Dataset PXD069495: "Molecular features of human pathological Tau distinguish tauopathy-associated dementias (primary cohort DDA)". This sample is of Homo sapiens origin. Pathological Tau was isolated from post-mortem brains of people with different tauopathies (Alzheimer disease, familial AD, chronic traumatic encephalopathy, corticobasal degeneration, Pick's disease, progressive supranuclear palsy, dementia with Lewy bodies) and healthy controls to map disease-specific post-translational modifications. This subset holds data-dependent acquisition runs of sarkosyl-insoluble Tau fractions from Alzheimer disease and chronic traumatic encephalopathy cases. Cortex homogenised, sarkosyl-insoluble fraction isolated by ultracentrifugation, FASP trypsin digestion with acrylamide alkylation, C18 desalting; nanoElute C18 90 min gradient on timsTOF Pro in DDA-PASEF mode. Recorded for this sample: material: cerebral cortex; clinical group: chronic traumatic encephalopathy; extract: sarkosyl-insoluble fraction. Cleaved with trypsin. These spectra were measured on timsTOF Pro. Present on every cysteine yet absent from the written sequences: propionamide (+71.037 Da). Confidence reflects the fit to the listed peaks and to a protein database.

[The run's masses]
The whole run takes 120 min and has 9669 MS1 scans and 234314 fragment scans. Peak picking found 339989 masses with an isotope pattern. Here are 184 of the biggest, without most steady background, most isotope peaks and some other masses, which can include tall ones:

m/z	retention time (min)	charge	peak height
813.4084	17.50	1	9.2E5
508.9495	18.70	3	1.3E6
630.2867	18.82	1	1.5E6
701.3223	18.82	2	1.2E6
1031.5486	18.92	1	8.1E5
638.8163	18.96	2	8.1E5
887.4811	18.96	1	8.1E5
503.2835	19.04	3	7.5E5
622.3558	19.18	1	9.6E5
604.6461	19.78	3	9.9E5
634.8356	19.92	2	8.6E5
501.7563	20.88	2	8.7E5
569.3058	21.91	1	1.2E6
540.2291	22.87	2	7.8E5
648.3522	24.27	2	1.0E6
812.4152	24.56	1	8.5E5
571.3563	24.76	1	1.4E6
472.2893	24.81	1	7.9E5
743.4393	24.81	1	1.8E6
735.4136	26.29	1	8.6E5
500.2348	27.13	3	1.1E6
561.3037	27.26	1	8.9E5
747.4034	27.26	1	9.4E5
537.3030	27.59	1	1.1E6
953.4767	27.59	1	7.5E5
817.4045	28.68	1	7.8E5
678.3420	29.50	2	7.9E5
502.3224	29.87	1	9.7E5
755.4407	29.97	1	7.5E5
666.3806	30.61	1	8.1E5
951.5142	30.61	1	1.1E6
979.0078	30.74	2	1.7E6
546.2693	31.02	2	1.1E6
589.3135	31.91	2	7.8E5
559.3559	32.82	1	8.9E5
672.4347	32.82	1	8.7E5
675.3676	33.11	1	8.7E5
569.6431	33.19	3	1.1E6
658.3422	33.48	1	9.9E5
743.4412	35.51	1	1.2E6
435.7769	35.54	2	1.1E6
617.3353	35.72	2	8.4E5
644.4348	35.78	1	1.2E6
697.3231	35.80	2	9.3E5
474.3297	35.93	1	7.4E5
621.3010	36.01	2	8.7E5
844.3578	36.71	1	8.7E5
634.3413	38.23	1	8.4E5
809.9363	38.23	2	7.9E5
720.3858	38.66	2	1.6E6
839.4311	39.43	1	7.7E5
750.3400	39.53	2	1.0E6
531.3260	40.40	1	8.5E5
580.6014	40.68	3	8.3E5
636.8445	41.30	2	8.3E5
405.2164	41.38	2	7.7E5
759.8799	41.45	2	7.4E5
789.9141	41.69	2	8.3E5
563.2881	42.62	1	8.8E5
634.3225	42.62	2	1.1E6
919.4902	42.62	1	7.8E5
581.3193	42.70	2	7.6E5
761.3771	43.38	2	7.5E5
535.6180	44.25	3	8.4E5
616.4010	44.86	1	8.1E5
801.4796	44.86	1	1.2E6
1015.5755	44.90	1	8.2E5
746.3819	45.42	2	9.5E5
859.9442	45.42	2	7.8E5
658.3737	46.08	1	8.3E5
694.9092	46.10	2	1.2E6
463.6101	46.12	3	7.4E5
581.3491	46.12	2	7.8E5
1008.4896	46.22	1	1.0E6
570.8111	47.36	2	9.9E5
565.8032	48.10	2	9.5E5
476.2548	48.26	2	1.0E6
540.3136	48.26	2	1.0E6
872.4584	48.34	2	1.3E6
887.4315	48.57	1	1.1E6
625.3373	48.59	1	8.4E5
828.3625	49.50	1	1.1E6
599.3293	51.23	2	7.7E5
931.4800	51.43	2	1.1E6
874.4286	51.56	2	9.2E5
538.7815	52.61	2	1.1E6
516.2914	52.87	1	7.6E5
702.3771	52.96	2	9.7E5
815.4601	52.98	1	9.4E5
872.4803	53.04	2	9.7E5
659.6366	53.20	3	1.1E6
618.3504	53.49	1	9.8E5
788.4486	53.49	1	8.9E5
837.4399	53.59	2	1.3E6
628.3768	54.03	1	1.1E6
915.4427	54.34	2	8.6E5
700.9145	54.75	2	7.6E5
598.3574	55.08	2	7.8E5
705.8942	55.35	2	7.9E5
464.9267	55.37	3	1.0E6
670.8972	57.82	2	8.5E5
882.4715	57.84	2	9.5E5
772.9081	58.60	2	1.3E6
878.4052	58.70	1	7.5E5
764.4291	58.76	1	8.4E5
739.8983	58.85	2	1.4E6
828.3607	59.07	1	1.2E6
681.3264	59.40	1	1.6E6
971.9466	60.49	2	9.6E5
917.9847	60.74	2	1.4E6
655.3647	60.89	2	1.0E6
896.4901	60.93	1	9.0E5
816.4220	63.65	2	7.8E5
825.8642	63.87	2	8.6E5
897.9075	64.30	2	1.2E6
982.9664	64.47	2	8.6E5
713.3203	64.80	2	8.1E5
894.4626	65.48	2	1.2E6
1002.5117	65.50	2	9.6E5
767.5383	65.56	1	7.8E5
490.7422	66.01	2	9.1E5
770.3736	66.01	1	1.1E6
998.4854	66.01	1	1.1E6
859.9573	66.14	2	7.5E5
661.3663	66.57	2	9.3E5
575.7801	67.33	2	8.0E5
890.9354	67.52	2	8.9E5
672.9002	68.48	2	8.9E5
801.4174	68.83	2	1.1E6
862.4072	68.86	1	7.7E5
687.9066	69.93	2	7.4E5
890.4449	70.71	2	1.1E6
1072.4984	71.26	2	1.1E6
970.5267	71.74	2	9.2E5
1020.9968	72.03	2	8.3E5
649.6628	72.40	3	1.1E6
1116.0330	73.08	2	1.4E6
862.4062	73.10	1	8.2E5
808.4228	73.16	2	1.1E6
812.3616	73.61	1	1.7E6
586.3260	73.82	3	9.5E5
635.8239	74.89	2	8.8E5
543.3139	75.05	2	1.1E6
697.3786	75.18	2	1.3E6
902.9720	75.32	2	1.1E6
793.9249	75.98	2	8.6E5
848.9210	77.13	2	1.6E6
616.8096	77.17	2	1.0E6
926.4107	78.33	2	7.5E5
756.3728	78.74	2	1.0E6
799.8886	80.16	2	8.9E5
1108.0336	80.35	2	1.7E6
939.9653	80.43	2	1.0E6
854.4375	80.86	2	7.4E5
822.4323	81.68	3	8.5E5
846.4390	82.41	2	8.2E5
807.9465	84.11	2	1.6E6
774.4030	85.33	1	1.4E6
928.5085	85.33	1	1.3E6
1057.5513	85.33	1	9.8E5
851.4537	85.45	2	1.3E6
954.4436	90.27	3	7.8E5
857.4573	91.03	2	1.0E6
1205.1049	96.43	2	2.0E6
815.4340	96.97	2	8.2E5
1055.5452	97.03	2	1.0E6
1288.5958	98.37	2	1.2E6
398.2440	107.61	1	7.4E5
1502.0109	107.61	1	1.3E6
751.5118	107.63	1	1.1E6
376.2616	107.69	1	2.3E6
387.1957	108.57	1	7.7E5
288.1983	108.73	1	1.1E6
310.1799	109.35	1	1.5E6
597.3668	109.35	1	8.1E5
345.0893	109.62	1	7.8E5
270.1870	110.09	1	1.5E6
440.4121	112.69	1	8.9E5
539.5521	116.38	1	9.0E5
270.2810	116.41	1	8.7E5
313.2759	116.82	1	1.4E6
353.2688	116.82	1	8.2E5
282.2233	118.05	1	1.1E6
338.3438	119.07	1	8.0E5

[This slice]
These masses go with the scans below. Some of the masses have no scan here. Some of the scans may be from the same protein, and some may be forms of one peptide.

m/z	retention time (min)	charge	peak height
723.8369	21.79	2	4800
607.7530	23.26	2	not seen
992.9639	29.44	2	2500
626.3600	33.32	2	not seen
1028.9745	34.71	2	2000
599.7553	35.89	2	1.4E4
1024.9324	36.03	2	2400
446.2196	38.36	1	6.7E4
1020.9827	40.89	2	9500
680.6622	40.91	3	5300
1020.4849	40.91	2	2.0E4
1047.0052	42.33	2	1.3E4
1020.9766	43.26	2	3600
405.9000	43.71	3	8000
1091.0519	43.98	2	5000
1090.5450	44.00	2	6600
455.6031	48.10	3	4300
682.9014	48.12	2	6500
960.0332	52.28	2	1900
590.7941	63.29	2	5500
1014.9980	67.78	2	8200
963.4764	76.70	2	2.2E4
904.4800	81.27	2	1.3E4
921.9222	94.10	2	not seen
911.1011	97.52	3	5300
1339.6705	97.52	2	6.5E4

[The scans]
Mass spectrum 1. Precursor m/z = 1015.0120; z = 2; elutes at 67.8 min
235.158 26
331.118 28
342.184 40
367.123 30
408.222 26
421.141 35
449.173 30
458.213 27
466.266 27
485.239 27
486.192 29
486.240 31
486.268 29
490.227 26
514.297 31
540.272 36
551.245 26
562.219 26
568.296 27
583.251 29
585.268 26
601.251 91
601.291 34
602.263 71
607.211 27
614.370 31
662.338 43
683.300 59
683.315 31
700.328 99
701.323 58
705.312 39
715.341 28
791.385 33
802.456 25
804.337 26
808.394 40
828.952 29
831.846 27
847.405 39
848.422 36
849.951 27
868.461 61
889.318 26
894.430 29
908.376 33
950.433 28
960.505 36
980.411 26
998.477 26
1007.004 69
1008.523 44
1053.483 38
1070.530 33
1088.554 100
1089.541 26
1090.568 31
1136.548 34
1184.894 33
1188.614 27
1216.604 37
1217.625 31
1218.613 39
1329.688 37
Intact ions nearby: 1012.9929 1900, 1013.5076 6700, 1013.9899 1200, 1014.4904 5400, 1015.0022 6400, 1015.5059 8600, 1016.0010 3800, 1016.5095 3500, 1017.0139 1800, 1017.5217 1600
Fragment ions: 662.338 (y(6)), 847.405 (y(8)), 960.505 (y(9)), 1088.554 (y(11)), 1216.604 (y(12)), 1329.688 (y(13)), 849.951 (y(17)²⁺), 331.118 (b(3)), 601.251 (b(6)), 700.328 (b(7)), 998.477 (b(10)), 1070.530 (y(11)-H2O), 583.251 (b(6)-H2O), 683.300 (b(7)-NH3)
ID: NSEAQAVIQGALNASETTPK
Reliability: strong, 90%
Lower-ranked matches: none
From: Neuron navigator 1 (NAV1, Q8NEY1)

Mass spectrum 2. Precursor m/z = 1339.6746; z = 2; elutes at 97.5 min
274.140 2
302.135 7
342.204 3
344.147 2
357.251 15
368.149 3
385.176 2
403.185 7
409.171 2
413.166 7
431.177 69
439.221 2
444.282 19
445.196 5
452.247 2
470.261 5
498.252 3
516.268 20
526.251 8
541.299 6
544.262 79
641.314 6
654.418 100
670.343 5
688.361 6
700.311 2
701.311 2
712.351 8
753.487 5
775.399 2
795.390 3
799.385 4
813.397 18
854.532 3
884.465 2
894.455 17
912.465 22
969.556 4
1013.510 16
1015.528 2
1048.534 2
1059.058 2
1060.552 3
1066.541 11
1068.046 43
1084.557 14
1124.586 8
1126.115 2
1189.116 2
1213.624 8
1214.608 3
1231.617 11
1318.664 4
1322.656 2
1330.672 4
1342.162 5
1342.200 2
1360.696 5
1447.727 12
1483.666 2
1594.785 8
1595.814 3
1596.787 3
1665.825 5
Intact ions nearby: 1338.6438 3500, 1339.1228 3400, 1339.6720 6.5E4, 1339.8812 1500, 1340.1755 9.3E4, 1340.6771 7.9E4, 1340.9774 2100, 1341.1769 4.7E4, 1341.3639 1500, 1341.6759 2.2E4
Fragment ions: 357.251 (y(3)), 444.282 (y(4)), 654.418 (y(6)), 753.487 (y(7)), 854.532 (y(8)), 969.556 (y(9)), 1213.624 (y(11)), 1360.696 (y(12)), 1447.727 (y(13)), 1665.825 (y(15)), 1068.046 (y(20)²⁺), 1124.586 (y(21)²⁺), 1189.116 (y(22)²⁺), 302.135 (b(3)), 431.177 (b(4)), 544.262 (b(5)), 641.314 (b(6)), 712.351 (b(7)), 813.397 (b(8)), 912.465 (b(9)), 1013.510 (b(10)), 1084.557 (b(11)), 1231.617 (b(12)), 1318.664 (b(13)), 1059.058 (y(20)-H2O²⁺), 413.166 (b(4)-H2O), 526.251 (b(5)-H2O), 795.390 (b(8)-H2O), 894.455 (b(9)-H2O), 1066.541 (b(11)-H2O), 274.140 (a(3)), 516.268 (a(5)), 884.465 (a(9)), 1330.672 (precursor-H2O²⁺), 342.204 (VEI internal), 344.147 (DVE internal), 470.261 (PATVT internal), 541.299 (PATVTA internal)
ID: SDVEIPATVTAFSFEDDTVPLSPLK
Reliability: very strong, 99%
Lower-ranked matches: none
From: Gamma-adducin (ADD3, Q9UEY8)

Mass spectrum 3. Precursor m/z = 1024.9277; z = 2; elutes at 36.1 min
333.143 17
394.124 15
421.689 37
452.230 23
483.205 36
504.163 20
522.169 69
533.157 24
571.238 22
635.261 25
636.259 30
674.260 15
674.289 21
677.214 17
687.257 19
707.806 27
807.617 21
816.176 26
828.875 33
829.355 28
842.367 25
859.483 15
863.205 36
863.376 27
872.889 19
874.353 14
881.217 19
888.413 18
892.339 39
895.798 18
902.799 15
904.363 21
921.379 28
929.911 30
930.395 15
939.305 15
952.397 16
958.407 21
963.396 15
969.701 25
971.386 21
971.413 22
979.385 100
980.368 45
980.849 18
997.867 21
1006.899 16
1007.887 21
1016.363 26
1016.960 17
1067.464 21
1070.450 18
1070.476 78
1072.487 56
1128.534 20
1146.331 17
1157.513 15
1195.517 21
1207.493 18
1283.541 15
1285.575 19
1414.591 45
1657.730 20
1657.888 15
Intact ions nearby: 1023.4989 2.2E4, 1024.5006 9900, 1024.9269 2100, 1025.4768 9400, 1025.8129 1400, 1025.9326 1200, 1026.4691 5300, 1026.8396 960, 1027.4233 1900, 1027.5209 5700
Fragment ions: 522.169 (y(5)), 635.261 (y(6)), 892.339 (y(8)), 979.385 (y(9)), 1207.493 (y(11)), 452.230 (b(4)), 842.367 (b(8)), 971.413 (b(9)), 1070.476 (b(10)), 1157.513 (b(11)), 1285.575 (b(12)), 1414.591 (b(13)), 707.806 (b(13)²⁺), 828.875 (b(15)²⁺), 929.911 (b(17)²⁺), 504.163 (y(5)-H2O), 874.353 (y(8)-H2O), 863.376 (b(16)-H2O²⁺), 921.379 (b(17)-NH3²⁺)
ID: IHSNSSSEEVSQELESDDG
Reliability: very strong, 99%
Lower-ranked matches: none
From: PTB-containing, cubilin and LRP1-interacting protein (PID1, Q7Z2X4)

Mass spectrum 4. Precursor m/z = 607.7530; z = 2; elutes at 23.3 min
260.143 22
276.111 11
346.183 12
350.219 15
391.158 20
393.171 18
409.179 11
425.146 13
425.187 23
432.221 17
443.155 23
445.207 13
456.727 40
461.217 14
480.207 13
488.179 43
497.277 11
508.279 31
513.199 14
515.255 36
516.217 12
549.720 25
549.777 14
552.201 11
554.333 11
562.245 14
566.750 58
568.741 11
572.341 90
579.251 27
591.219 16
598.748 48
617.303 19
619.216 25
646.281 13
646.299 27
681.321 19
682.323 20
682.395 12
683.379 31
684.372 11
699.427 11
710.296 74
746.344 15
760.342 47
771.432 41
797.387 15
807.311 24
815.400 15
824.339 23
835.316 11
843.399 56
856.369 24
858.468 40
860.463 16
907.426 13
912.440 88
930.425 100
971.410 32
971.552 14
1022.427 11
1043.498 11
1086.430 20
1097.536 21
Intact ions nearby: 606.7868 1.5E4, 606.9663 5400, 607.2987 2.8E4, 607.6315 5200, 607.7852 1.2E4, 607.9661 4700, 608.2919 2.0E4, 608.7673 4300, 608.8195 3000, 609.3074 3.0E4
Fragment ions: 432.221 (y(3)), 579.251 (y(4)), 710.296 (y(5)), 824.339 (y(6)), 971.410 (y(7)), 1086.430 (y(8)), 391.158 (b(3)), 515.255 (y(4)-CH4SO), 646.299 (y(5)-CH4SO), 760.342 (y(6)-CH4SO), 807.311 (y(6)-NH3), 488.179 (b(4)-NH3), 619.216 (b(5)-NH3), 598.748 (precursor-H2O²⁺)
ID: QDFNMM[Oxidation]EQR
Reliability: very strong, 99%
Lower-ranked matches: none
From: Gamma-adducin (ADD3, Q9UEY8)

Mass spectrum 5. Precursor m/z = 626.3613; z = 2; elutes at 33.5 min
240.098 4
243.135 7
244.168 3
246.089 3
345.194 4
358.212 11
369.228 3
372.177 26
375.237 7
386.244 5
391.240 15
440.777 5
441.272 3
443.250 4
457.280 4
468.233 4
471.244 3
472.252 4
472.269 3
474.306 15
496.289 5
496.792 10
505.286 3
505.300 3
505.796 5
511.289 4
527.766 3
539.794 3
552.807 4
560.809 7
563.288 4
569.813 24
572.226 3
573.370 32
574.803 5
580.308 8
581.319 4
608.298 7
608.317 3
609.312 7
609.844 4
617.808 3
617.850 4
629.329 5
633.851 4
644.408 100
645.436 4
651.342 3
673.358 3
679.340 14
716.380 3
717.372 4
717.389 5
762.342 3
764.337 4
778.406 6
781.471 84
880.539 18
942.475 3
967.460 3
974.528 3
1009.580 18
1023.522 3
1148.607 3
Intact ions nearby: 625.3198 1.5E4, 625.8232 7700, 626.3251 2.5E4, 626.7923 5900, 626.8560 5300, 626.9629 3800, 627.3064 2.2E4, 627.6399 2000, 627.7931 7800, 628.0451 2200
Fragment ions: 375.237 (y(3)), 474.306 (y(4)), 573.370 (y(5)), 644.408 (y(6)), 781.471 (y(7)), 391.240 (y(7)²⁺), 880.539 (y(8)), 440.777 (y(8)²⁺), 1009.580 (y(9)), 505.300 (y(9)²⁺), 569.813 (y(10)²⁺), 243.135 (b(2)), 372.177 (b(3)), 471.244 (b(4)), 608.298 (b(5)), 679.340 (b(6)), 778.406 (b(7)), 358.212 (y(3)-NH3), 457.280 (y(4)-NH3), 496.289 (y(9)-H2O²⁺), 560.809 (y(10)-H2O²⁺), 443.250 (a(4)), 580.308 (a(5)), 617.850 (precursor-NH3²⁺)
ID: IEEVHAVVTVR
Reliability: very strong, 99%
Lower-ranked matches: none
From: AP-2 complex subunit sigma (AP2S1, P53680)

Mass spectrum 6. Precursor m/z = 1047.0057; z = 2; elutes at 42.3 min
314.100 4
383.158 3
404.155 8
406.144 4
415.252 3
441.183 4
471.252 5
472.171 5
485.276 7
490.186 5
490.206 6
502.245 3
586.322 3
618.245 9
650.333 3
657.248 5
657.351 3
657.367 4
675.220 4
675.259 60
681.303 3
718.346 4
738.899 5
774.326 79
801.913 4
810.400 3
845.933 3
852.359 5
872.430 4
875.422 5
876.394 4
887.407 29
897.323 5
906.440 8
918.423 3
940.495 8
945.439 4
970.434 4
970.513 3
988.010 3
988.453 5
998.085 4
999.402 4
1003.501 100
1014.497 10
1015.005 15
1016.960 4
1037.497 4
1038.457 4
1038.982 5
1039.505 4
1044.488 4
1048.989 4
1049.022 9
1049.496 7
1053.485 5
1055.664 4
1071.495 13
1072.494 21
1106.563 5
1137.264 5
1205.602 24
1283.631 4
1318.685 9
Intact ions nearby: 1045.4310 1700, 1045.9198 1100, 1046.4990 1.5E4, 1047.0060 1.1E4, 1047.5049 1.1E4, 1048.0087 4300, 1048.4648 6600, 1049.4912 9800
Fragment ions: 906.440 (y(8)), 1003.501 (y(9)), 1205.602 (y(11)), 1318.685 (y(12)), 801.913 (y(15)²⁺), 872.430 (y(17)-NH3²⁺), 1072.494 (b(11)-H2O), 1015.005 (precursor-CH4SO²⁺), 415.252 (VITT internal)
ID: [Carbamyl]-SSDASQGVITTPPPPSM[Oxidation]PHK
Reliability: very weak, 30%
Lower-ranked matches: something unlisted [moderate, 70%]
From: Gamma-adducin (ADD3, Q9UEY8), if the peptide is right

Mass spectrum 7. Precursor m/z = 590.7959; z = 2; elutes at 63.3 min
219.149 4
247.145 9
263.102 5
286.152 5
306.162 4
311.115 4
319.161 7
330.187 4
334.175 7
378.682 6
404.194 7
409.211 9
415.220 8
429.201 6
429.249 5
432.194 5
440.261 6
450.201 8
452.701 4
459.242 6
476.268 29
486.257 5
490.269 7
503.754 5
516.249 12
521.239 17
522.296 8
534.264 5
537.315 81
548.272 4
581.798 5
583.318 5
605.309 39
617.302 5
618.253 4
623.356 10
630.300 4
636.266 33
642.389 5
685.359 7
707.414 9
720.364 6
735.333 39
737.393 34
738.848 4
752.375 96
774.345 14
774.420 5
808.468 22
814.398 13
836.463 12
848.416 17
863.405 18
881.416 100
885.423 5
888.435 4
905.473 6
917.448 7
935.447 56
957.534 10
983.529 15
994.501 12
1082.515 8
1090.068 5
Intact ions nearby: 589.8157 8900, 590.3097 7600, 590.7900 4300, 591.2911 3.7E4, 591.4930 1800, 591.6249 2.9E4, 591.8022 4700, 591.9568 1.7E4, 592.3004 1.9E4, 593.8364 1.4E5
Fragment ions: 306.162 (y(2)), 476.268 (y(4)), 605.309 (y(5)), 752.375 (y(6)), 881.416 (y(7)), 994.501 (y(8)), 429.201 (b(4)), 459.242 (y(4)-NH3), 863.405 (y(7)-H2O)
ID: GEIEFEGLMR
Reliability: strong, 90%
Lower-ranked matches: none
From: Gamma-adducin (ADD3, Q9UEY8)

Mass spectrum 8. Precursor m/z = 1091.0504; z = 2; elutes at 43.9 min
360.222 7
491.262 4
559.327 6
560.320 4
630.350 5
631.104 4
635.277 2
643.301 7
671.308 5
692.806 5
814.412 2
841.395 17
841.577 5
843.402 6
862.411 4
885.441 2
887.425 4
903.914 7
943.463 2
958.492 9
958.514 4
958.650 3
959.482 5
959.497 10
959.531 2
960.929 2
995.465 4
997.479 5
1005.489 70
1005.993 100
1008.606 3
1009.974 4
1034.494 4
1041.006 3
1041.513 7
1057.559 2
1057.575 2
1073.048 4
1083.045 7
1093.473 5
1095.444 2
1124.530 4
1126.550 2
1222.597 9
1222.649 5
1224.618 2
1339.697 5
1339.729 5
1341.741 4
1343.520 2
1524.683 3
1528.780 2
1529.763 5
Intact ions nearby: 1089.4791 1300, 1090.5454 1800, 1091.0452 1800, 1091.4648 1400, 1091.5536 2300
Fragment ions: 559.327 (y(5)), 630.350 (y(6)), 958.492 (y(10)), 1057.559 (y(11)), 1339.697 (y(14)), 1005.489 (y(22)²⁺), 1041.006 (y(23)²⁺), 841.395 (b(10)), 995.465 (b(12)), 1222.597 (b(14)), 1224.618 (y(13)-H2O), 491.262 (b(6)-H2O), 1005.993 (y(22)²⁺ isotope), 1041.513 (y(23)²⁺ isotope)
ID: VAPGPSSGSTPGQVPGSSALSSPR picked at isotope +1
Reliability: moderate, 75%
Lower-ranked matches: something unlisted [very weak, 25%]
From: Neuron navigator 1 (NAV1, Q8NEY1), if the peptide is right

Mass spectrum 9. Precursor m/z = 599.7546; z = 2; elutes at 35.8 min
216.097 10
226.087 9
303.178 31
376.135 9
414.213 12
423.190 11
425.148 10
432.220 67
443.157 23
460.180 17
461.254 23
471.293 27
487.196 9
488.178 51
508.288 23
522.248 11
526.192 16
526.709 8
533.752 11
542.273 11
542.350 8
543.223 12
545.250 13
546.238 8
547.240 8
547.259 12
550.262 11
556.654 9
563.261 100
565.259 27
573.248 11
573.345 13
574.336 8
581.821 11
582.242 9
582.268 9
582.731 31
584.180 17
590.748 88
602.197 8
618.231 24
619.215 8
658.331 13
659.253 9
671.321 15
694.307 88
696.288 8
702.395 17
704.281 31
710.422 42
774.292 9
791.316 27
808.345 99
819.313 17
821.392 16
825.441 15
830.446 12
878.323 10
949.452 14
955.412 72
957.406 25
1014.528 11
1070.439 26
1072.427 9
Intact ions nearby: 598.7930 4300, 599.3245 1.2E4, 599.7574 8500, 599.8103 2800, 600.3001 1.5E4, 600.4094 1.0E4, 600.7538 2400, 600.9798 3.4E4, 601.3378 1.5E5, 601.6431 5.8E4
Compared with scan 4, the neutral mass is about 16.00 Da lighter. The peaks in common include that scan's y(3). Shifted by that mass: that scan's y(4) to 563.261, y(5) to 694.307, y(6) to 808.345, y(7) to 955.412, y(8) to 1070.439.
Fragment ions: 303.178 (y(2)), 432.220 (y(3)), 563.261 (y(4)), 694.307 (y(5)), 808.345 (y(6)), 955.412 (y(7)), 1070.439 (y(8)), 414.213 (y(3)-H2O), 545.250 (y(4)-H2O), 546.238 (y(4)-NH3), 791.316 (y(6)-NH3), 487.196 (b(4)-H2O), 488.178 (b(4)-NH3), 618.231 (b(5)-H2O), 619.215 (b(5)-NH3), 878.323 (b(7)-H2O), 216.097 (a(2)), 590.748 (precursor-H2O²⁺)
ID: QDFNMMEQR
Reliability: very strong, 99%
Lower-ranked matches: none
From: Gamma-adducin (ADD3, Q9UEY8)

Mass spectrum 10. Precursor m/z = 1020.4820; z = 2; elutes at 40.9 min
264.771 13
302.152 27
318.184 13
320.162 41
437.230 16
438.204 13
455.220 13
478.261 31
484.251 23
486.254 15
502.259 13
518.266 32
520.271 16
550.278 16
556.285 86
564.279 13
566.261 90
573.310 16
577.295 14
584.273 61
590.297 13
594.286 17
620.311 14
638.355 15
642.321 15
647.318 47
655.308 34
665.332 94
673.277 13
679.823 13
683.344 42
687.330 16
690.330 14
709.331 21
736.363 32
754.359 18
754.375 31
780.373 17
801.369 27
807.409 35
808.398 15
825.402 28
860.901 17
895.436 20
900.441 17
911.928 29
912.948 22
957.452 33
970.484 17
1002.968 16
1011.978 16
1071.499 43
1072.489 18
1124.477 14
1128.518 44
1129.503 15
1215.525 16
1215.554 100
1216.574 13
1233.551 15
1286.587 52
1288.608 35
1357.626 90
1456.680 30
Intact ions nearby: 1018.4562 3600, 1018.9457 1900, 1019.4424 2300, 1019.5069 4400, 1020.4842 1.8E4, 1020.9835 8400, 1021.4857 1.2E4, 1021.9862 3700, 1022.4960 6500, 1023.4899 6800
Fragment ions: 556.285 (y(5)), 687.330 (y(6)), 801.369 (y(7)), 900.441 (y(8)), 957.452 (y(9)), 1071.499 (y(11)), 1128.518 (y(12)), 1215.554 (y(13)), 1286.587 (y(14)), 1357.626 (y(15)), 1456.680 (y(16)), 860.901 (y(18)²⁺), 320.162 (b(3)), 584.273 (b(5)), 683.344 (b(6)), 754.375 (b(7)), 825.402 (b(8)), 302.152 (b(3)-H2O), 566.261 (b(5)-H2O), 665.332 (b(6)-H2O), 736.363 (b(7)-H2O), 807.409 (b(8)-H2O), 1011.978 (precursor-NH3²⁺)
ID: AFTYTVAASGGGGVNMGSHQK
Reliability: very strong, 99%
Lower-ranked matches: none
From: Gamma-adducin (ADD3, Q9UEY8)

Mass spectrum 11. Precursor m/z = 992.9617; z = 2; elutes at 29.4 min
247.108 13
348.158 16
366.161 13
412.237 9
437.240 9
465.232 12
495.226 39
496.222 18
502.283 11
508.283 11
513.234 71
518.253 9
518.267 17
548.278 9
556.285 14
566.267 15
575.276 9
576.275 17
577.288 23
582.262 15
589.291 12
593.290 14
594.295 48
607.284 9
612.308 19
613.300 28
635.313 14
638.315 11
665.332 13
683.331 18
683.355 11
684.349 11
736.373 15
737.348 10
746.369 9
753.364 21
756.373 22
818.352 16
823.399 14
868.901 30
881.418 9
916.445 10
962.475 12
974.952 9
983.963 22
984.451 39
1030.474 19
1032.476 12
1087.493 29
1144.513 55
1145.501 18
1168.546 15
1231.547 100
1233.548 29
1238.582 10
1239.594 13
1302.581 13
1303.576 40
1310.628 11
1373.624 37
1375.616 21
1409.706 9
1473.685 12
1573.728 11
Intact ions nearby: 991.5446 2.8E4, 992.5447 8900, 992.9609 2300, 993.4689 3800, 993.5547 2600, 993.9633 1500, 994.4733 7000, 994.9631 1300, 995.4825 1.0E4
Against scan 10, this peptide measures about 55.04 Da lighter. Recurring here: scan 10's y(5). Moved by the same mass: that scan's y(14) to 1231.547 (y(13) here), y(15) to 1302.581 (y(14) here).
Fragment ions: 412.237 (y(3)), 556.285 (y(5)), 1030.474 (y(10)), 1087.493 (y(11)), 1144.513 (y(12)), 1231.547 (y(13)), 1302.581 (y(14)), 1373.624 (y(15)), 1573.728 (y(17)), 868.901 (y(18)²⁺), 513.234 (b(4)), 612.308 (b(5)), 683.331 (b(6)), 1168.546 (b(13)), 753.364 (y(7)-CH4SO), 1238.582 (y(14)-CH4SO), 495.226 (b(4)-H2O), 594.295 (b(5)-H2O), 665.332 (b(6)-H2O), 736.373 (b(7)-H2O), 823.399 (b(8)-H2O), 983.963 (precursor-H2O²⁺), 984.451 (precursor-NH3²⁺), 465.232 (TYTV internal), 1239.594 (y(14)-CH4SO isotope)
ID: FTYTVAASGGGGVNM[Oxidation]GSHQK
Reliability: very strong, 99%
Lower-ranked matches: none
From: Gamma-adducin (ADD3, Q9UEY8)

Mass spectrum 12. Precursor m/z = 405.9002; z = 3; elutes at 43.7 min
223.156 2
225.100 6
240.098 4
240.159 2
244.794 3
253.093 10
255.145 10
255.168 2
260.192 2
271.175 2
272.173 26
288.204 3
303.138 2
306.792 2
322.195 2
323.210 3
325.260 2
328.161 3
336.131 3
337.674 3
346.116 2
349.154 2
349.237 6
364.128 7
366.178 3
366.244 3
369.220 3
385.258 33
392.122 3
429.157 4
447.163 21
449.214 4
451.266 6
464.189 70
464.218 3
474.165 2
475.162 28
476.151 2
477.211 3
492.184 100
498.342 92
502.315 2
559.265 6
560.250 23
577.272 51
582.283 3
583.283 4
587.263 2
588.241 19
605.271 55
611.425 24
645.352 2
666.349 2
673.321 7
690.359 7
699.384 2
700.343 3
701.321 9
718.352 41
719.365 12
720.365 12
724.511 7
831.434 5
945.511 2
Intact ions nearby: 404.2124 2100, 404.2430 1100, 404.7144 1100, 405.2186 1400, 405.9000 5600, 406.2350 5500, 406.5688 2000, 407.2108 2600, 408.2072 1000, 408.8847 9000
Fragment ions: 272.173 (y(2)), 385.258 (y(3)), 498.342 (y(4)), 611.425 (y(5)), 724.511 (y(6)), 240.098 (b(2)), 492.184 (b(4)), 605.271 (b(5)), 303.138 (b(5)²⁺), 718.352 (b(6)), 831.434 (b(7)), 255.145 (y(2)-NH3), 475.162 (b(4)-NH3), 587.263 (b(5)-H2O), 588.241 (b(5)-NH3), 700.343 (b(6)-H2O), 701.321 (b(6)-NH3), 464.189 (a(4)), 577.272 (a(5)), 690.359 (a(6)), 225.100 (DH-CO internal), 253.093 (DH internal), 366.178 (DHI internal)
ID: [Glu->pyro-Glu]-EQDHIIIIPR
Reliability: moderate, 70%
Lower-ranked matches: something unlisted [very weak, 30%]
From: Gamma-adducin (ADD3, Q9UEY8), if the peptide is right

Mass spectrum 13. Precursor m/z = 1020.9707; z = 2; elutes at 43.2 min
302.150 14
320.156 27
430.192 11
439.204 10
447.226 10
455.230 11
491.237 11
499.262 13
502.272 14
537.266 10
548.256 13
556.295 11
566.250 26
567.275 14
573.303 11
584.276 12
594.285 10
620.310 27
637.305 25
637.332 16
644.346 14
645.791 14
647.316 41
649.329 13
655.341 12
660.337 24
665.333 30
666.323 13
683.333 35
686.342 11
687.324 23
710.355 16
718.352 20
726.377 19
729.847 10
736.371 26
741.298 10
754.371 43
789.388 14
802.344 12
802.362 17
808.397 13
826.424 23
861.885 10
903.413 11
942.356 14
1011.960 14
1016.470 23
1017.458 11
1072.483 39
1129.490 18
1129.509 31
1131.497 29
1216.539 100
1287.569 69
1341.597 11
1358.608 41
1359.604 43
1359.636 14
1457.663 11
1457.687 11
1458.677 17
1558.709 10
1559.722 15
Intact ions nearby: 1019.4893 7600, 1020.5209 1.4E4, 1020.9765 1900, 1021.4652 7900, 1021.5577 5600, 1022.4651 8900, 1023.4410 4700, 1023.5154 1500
Against scan 10, this peptide measures about 0.98 Da heavier. The peaks in common include scan 10's b(3), b(5), b(6), b(7) and y(6). Moved by the same mass: that scan's y(7) to 802.344, y(11) to 1072.483, y(12) to 1129.509, y(13) to 1216.539, y(14) to 1287.569.
Fragment ions: 499.262 (y(4)), 687.324 (y(6)), 802.344 (y(7)), 1072.483 (y(11)), 1129.509 (y(12)), 1216.539 (y(13)), 1287.569 (y(14)), 1358.608 (y(15)), 1457.687 (y(16)), 1558.709 (y(17)), 320.156 (b(3)), 584.276 (b(5)), 683.333 (b(6)), 754.371 (b(7)), 1341.597 (y(15)-NH3), 903.413 (y(19)-NH3²⁺), 302.150 (b(3)-H2O), 566.250 (b(5)-H2O), 665.333 (b(6)-H2O), 736.371 (b(7)-H2O), 655.341 (a(6)), 726.377 (a(7)), 1011.960 (precursor-H2O²⁺), 1359.604 (y(15) isotope), 1559.722 (y(17) isotope)
ID: AFTYTVAASGGGGVN[Deamidated]MGSHQK
Reliability: very strong, 98%
Lower-ranked matches: none
From: Gamma-adducin (ADD3, Q9UEY8)

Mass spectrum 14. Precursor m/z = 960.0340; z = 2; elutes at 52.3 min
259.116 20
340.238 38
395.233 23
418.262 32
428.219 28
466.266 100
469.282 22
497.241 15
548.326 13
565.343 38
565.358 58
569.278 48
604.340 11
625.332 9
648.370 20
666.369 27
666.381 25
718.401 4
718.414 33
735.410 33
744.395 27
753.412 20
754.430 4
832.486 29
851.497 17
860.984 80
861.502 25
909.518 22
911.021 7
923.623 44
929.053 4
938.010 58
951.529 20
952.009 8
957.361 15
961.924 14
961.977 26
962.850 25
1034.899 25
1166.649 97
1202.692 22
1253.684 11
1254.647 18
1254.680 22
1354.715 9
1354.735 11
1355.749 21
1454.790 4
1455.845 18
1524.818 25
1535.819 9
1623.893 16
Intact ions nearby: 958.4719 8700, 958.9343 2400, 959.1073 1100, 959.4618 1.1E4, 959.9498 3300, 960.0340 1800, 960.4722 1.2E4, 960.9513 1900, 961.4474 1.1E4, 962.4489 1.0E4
Fragment ions: 418.262 (y(4)), 718.414 (y(7)), 1166.649 (y(11)), 1253.684 (y(12)), 1354.735 (y(13)), 1524.818 (y(15)), 1623.893 (y(16)), 860.984 (y(17)²⁺), 909.518 (y(18)²⁺), 395.233 (b(4)), 466.266 (b(5)), 565.343 (b(6)), 666.381 (b(7)), 753.412 (b(8)), 718.401 (y(14)-H2O²⁺), 648.370 (b(7)-H2O), 735.410 (b(8)-H2O), 1355.749 (b(14)-H2O), 951.529 (precursor-NH3²⁺)
ID: TPPVAVTSPITHTAQSALK
Reliability: very strong, 99%
Lower-ranked matches: none
From: Neuron navigator 1 (NAV1, Q8NEY1)

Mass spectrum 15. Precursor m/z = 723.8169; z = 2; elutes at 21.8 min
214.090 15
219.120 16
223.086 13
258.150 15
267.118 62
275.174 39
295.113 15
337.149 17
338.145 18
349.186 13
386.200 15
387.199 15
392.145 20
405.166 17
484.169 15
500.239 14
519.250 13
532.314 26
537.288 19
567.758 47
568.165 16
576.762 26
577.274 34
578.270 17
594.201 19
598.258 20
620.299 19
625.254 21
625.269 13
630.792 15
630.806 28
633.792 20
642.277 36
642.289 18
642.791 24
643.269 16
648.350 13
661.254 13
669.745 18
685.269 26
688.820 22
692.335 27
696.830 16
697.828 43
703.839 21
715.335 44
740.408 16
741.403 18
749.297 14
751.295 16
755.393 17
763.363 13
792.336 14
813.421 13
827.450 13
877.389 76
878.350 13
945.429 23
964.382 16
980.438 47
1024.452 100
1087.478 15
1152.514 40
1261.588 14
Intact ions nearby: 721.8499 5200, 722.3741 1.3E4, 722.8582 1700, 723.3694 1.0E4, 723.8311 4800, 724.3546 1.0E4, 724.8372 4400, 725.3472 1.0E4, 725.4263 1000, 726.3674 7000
Fragment ions: 275.174 (y(2)), 532.314 (y(4)), 877.389 (y(7)), 1024.452 (y(8)), 1152.514 (y(9)), 576.762 (y(9)²⁺), 642.277 (y(10)²⁺), 295.113 (b(2)), 685.269 (b(5)), 258.150 (y(2)-NH3), 567.758 (y(9)-H2O²⁺), 405.166 (b(3)-H2O), 267.118 (a(2)), 386.200 (EKQ internal)
ID: YMQFDDDEKQK
Reliability: very strong, 99%
Lower-ranked matches: none
From: AP-2 complex subunit sigma (AP2S1, P53680)

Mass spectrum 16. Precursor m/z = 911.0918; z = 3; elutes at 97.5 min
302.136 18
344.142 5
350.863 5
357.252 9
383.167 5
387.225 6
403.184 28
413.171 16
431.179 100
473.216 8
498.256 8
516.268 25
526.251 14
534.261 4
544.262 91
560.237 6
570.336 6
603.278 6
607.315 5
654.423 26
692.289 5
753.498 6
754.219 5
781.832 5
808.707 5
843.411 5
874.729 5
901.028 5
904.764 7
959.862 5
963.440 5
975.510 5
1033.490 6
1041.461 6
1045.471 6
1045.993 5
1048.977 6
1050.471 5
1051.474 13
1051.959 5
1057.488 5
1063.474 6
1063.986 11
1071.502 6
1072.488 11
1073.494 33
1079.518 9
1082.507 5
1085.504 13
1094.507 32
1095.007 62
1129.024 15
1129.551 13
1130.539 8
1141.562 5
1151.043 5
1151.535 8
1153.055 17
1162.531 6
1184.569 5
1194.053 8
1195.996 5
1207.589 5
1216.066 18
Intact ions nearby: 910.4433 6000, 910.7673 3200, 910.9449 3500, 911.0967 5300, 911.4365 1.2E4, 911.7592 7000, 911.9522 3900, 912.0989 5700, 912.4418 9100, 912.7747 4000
Fragment ions: 357.252 (y(3)), 654.423 (y(6)), 753.498 (y(7)), 1045.993 (y(19)²⁺), 1094.507 (y(20)²⁺), 1151.043 (y(21)²⁺), 302.136 (b(3)), 431.179 (b(4)), 544.262 (b(5)), 1085.504 (y(20)-H2O²⁺), 413.171 (b(4)-H2O), 526.251 (b(5)-H2O), 403.184 (a(4)), 516.268 (a(5)), 1095.007 (y(20)²⁺ isotope)
ID: SDVEIPATVTAFSFEDDTVPLSPLK, carrying an iron(III) ion in place of three protons (+52.911 Da) at an undetermined site
Reliability: weak, 40%
Lower-ranked matches: something unlisted [weak, 60%]
From: Gamma-adducin (ADD3, Q9UEY8), if the peptide is right

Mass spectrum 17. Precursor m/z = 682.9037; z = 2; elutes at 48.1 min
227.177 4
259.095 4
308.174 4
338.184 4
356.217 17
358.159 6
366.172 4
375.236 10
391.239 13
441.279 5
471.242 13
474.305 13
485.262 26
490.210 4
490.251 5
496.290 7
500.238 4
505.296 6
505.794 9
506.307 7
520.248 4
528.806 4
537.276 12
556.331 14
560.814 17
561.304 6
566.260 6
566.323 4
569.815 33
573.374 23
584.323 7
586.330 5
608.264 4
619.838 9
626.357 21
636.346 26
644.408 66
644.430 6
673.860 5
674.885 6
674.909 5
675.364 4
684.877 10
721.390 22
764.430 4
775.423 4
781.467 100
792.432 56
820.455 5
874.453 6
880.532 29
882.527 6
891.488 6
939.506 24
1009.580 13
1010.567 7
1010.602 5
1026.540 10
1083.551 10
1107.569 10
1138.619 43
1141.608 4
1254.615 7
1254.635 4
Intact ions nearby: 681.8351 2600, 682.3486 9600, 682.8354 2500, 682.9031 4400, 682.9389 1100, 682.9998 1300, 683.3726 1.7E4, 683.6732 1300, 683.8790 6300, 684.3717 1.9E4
Against scan 5, the neutral mass is about 113.08 Da heavier. Recurring here: scan 5's y(5), y(6), y(7), y(7)²⁺, y(8), y(9), y(9)²⁺ and y(10)²⁺. Shifted by that mass: scan 5's b(2) to 356.217 (b(3) here), b(3) to 485.262 (b(4) here), b(4) to 584.323 (b(5) here), b(5) to 721.390 (b(6) here), b(6) to 792.432 (b(7) here).
Fragment ions: 375.236 (y(3)), 474.305 (y(4)), 573.374 (y(5)), 644.408 (y(6)), 781.467 (y(7)), 391.239 (y(7)²⁺), 880.532 (y(8)), 1009.580 (y(9)), 505.296 (y(9)²⁺), 1138.619 (y(10)), 569.815 (y(10)²⁺), 626.357 (y(11)²⁺), 227.177 (b(2)), 356.217 (b(3)), 485.262 (b(4)), 584.323 (b(5)), 721.390 (b(6)), 792.432 (b(7)), 891.488 (b(8)), 764.430 (y(7)-NH3), 496.290 (y(9)-H2O²⁺), 560.814 (y(10)-H2O²⁺), 561.304 (y(10)-NH3²⁺), 566.323 (b(5)-H2O), 556.331 (a(5)), 259.095 (EE internal), 308.174 (VHA internal), 358.159 (EEV internal)
ID: LIEEVHAVVTVR
Reliability: very strong, 99%
Lower-ranked matches: none
From: AP-2 complex subunit sigma (AP2S1, P53680)

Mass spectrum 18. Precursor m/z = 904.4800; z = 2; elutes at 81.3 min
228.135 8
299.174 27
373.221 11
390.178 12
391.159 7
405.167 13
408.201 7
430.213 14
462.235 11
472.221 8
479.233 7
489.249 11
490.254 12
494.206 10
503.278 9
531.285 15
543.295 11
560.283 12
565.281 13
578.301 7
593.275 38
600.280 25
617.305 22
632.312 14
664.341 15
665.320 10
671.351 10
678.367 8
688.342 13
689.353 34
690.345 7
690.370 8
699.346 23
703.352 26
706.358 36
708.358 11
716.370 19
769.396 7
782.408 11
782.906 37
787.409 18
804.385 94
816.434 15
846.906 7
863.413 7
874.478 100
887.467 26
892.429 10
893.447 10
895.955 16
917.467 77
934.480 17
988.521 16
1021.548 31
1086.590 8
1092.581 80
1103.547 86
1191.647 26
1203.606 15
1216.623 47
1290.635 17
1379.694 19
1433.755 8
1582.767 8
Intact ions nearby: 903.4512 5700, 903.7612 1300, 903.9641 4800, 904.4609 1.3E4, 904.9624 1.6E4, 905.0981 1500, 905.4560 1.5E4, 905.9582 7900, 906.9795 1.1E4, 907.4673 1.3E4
Fragment ions: 373.221 (y(3)), 664.341 (y(5)), 874.478 (y(7)), 1021.548 (y(8)), 1092.581 (y(9)), 1191.647 (y(10)), 1433.755 (y(12)), 228.135 (b(3)), 489.249 (b(5)), 617.305 (b(6)), 716.370 (b(7)), 787.409 (b(8)), 934.480 (b(9)), 782.408 (y(13)-NH3²⁺), 472.221 (b(5)-NH3), 600.280 (b(6)-NH3), 699.346 (b(7)-NH3), 769.396 (b(8)-H2O), 917.467 (b(9)-NH3), 895.955 (precursor-NH3²⁺), 299.174 (QVA internal), 390.178 (FNQ internal)
ID: GAVFNQVAFPLQYTPR
Reliability: very strong, 99%
Lower-ranked matches: none
From: Splicing factor 3B subunit 3 (SF3B3, Q15393)

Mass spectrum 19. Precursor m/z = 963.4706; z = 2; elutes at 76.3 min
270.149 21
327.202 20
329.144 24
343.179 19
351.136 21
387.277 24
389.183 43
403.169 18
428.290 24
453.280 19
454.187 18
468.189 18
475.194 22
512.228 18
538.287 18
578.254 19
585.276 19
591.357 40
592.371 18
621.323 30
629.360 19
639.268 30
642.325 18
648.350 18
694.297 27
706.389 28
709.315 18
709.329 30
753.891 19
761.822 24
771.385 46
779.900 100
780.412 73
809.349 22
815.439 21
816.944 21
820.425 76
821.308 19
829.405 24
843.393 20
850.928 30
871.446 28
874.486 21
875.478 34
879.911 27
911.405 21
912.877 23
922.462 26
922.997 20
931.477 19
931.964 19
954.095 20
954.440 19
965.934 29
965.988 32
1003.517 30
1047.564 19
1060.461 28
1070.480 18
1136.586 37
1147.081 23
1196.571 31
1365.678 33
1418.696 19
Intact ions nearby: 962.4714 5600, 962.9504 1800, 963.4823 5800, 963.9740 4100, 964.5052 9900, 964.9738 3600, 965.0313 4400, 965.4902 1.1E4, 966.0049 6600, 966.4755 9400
Fragment ions: 387.277 (y(3)), 591.357 (y(5)), 706.389 (y(6)), 874.486 (y(8)), 1003.517 (y(9)), 578.254 (b(5)-H2O), 931.477 (precursor-CH4SO²⁺)
ID: M[Oxidation]LTFSNNVEPAN[Deamidated]GFLVR
Reliability: very weak, 35%
Lower-ranked matches: something unlisted [moderate, 65%]
From: Neuron navigator 1 (NAV1, Q8NEY1), if the peptide is right

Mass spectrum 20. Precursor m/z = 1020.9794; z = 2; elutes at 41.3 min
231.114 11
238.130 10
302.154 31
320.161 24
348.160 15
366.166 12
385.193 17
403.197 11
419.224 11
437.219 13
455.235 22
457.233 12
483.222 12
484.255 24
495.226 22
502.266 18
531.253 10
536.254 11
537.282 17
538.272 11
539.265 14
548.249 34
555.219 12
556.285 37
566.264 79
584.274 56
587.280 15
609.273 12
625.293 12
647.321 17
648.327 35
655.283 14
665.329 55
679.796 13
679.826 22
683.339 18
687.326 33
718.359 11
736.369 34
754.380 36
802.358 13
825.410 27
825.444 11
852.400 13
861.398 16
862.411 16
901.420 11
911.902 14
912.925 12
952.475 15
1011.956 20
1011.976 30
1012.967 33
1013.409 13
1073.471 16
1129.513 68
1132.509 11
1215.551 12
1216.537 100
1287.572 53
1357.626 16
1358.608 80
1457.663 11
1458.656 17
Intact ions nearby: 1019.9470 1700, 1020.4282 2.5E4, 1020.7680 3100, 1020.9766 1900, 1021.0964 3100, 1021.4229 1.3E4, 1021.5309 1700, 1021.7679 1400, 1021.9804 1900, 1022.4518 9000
Same precursor as scan 13, but 2 min earlier. Shared peaks include scan 13's b(7), y(6), y(7), y(12), y(13), y(14), y(15) and y(16).
Fragment ions: 556.285 (y(5)), 687.326 (y(6)), 802.358 (y(7)), 901.420 (y(8)), 1129.513 (y(12)), 1216.537 (y(13)), 1287.572 (y(14)), 1358.608 (y(15)), 1457.663 (y(16)), 861.398 (y(18)²⁺), 320.161 (b(3)), 483.222 (b(4)), 584.274 (b(5)), 683.339 (b(6)), 754.380 (b(7)), 825.410 (b(8)), 538.272 (y(5)-H2O), 539.265 (y(5)-NH3), 852.400 (y(18)-H2O²⁺), 302.154 (b(3)-H2O), 566.264 (b(5)-H2O), 665.329 (b(6)-H2O), 736.369 (b(7)-H2O), 1011.976 (precursor-H2O²⁺), 366.166 (TYT internal), 1458.656 (y(16) isotope)
ID: AFTYTVAASGGGGVN[Deamidated]MGSHQK
Reliability: very strong, 98%
Lower-ranked matches: none
From: Gamma-adducin (ADD3, Q9UEY8)

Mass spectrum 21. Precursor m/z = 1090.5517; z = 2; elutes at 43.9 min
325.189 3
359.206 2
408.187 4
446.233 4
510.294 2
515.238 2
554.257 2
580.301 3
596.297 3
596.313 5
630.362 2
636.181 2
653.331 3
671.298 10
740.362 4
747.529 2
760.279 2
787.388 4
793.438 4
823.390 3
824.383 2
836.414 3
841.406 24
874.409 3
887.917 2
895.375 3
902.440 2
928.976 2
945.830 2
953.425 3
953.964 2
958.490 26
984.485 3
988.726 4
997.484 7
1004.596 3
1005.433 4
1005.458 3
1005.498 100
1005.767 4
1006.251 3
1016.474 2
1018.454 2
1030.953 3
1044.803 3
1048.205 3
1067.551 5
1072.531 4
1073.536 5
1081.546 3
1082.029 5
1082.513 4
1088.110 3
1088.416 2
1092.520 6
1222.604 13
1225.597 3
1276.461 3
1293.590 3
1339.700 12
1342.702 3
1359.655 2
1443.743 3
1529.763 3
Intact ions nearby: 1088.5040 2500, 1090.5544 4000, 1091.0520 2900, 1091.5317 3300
Fragment ions: 359.206 (y(3)), 446.233 (y(4)), 630.362 (y(6)), 958.490 (y(10)), 1339.700 (y(14)), 836.414 (y(18)²⁺), 1005.498 (y(22)²⁺), 325.189 (b(4)), 596.297 (b(7)), 653.331 (b(8)), 740.362 (b(9)), 841.406 (b(10)), 1222.604 (b(14)), 787.388 (y(8)-NH3), 1225.597 (y(13)-NH3), 823.390 (b(10)-H2O), 1359.655 (b(16)-NH3), 1081.546 (precursor-H2O²⁺), 1082.029 (precursor-NH3²⁺)
ID: VAPGPSSGSTPGQVPGSSALSSPR
Reliability: strong, 90%
Lower-ranked matches: none
From: Neuron navigator 1 (NAV1, Q8NEY1)

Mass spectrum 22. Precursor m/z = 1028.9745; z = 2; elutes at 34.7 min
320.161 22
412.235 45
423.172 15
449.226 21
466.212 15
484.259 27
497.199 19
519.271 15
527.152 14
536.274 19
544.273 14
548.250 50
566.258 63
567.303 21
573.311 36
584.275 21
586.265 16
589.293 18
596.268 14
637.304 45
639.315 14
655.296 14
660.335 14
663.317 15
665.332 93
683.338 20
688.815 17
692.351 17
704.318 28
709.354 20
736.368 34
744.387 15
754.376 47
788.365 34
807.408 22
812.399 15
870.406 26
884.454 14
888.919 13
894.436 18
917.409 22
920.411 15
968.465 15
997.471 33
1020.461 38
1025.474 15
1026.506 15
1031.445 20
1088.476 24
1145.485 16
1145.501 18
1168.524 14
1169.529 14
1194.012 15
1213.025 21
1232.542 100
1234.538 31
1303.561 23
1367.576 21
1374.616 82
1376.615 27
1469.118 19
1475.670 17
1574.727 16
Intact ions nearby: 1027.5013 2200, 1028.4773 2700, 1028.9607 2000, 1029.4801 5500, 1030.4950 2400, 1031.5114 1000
Against scan 20, the neutral mass is about 15.99 Da heavier. Shared peaks include that scan's b(3), b(5), b(6) and b(7). Shifted by that mass: that scan's y(8) to 917.409, y(12) to 1145.501, y(13) to 1232.542, y(14) to 1303.561, y(15) to 1374.616.
Fragment ions: 412.235 (y(3)), 917.409 (y(8)), 1031.445 (y(10)), 1088.476 (y(11)), 1145.501 (y(12)), 1232.542 (y(13)), 1303.561 (y(14)), 1374.616 (y(15)), 1574.727 (y(17)), 320.161 (b(3)), 584.275 (b(5)), 683.338 (b(6)), 754.376 (b(7)), 1026.506 (b(11)), 566.258 (b(5)-H2O), 665.332 (b(6)-H2O), 736.368 (b(7)-H2O), 807.408 (b(8)-H2O), 894.436 (b(9)-H2O), 1020.461 (precursor-NH3²⁺)
ID: AFTYTVAASGGGGVN[Deamidated]M[Oxidation]GSHQK
Reliability: moderate, 65%
Lower-ranked matches: AFTYTVAASGGGGVNM[Oxidation]GSHQ[Deamidated]K [very weak, 20%]; something unlisted [very weak, 15%]
From: Gamma-adducin (ADD3, Q9UEY8)

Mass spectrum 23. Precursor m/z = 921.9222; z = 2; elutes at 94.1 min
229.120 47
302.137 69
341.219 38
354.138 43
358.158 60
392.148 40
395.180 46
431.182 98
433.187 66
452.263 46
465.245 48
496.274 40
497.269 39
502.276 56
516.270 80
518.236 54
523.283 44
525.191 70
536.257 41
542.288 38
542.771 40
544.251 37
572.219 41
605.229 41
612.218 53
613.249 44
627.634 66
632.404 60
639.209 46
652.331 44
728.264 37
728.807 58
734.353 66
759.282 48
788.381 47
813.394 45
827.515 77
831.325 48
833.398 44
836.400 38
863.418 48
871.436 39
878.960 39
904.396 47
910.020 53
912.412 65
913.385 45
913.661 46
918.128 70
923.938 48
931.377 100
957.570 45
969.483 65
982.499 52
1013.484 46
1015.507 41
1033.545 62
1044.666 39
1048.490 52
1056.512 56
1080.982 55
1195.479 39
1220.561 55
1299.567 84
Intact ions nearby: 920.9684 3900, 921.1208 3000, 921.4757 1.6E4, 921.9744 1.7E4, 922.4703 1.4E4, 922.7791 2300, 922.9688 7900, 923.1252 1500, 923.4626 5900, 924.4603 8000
Relative to scan 2, the neutral mass is about 835.50 Da lighter. Recurring here: scan 2's b(3), b(4), b(5) and b(8). Shifted by that mass: scan 2's y(12) to 525.191 (y(4) here), y(13) to 612.218 (y(5) here).
Fragment ions: 525.191 (y(4)), 612.218 (y(5)), 759.282 (y(6)), 931.377 (y(8)), 1299.567 (y(12)), 302.137 (b(3)), 431.182 (b(4)), 544.251 (b(5)), 813.394 (b(8)), 516.270 (a(5))
ID: SDVEIPATVTAFSFEDD
Reliability: very strong, 99%
Lower-ranked matches: none
From: Gamma-adducin (ADD3, Q9UEY8)

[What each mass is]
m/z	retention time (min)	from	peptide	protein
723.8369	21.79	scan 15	YMQFDDDEKQK	AP2S1
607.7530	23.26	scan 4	QDFNMM[Oxidation]EQR	ADD3
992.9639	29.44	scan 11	FTYTVAASGGGGVNM[Oxidation]GSHQK	ADD3
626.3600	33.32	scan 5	IEEVHAVVTVR	AP2S1
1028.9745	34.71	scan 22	AFTYTVAASGGGGVN[Deamidated]M[Oxidation]GSHQK (site uncertain)	ADD3
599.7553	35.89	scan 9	QDFNMMEQR	ADD3
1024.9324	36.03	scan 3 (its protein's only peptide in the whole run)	IHSNSSSEEVSQELESDDG	PID1 (rests on one peptide)
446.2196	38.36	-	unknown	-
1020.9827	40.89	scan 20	AFTYTVAASGGGGVN[Deamidated]MGSHQK	ADD3
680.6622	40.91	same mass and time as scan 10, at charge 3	AFTYTVAASGGGGVNMGSHQK	ADD3
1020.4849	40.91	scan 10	AFTYTVAASGGGGVNMGSHQK	ADD3
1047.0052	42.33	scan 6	[Carbamyl]-SSDASQGVITTPPPPSM[Oxidation]PHK (only a guess)	ADD3, if the peptide is right
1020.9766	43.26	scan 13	AFTYTVAASGGGGVN[Deamidated]MGSHQK	ADD3
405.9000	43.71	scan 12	[Glu->pyro-Glu]-EQDHIIIIPR (uncertain)	ADD3, if the peptide is right
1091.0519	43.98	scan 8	VAPGPSSGSTPGQVPGSSALSSPR picked at isotope +1 (uncertain)	NAV1, if the peptide is right
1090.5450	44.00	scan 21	VAPGPSSGSTPGQVPGSSALSSPR	NAV1
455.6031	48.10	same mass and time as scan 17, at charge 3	LIEEVHAVVTVR	AP2S1
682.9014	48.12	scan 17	LIEEVHAVVTVR	AP2S1
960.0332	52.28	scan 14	TPPVAVTSPITHTAQSALK	NAV1
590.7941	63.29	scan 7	GEIEFEGLMR	ADD3
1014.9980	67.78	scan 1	NSEAQAVIQGALNASETTPK	NAV1
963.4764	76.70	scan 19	M[Oxidation]LTFSNNVEPAN[Deamidated]GFLVR (only a guess)	NAV1, if the peptide is right
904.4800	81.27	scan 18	GAVFNQVAFPLQYTPR	SF3B3
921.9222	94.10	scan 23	SDVEIPATVTAFSFEDD	ADD3
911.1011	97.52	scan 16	SDVEIPATVTAFSFEDDTVPLSPLK and an iron(III) ion in place of three protons (+52.911 Da), position not fixed by the fragments (only a guess)	ADD3, if the peptide is right
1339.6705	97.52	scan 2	SDVEIPATVTAFSFEDDTVPLSPLK	ADD3

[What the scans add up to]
- Scans 1, 14 and 21: 3 peptides of Neuron navigator 1 (NAV1, Q8NEY1). These scans cover residues 534-552, 1153-1172 and 1361-1384 of its 1877 residues. Scans 8 and 19 may belong here too.
- Scans 2, 4, 7, 9, 10, 11, 13, 20, 22 and 23: 6 peptides of Gamma-adducin (ADD3, Q9UEY8). These scans cover residues 47-55, 343-363, 367-376 and 402-426 of its 706 residues. Scans 6, 12 and 16 may belong here too.
- Scans 5, 15 and 17: 3 peptides of AP-2 complex subunit sigma (AP2S1, P53680). These scans cover residues 20-42 of its 142 residues.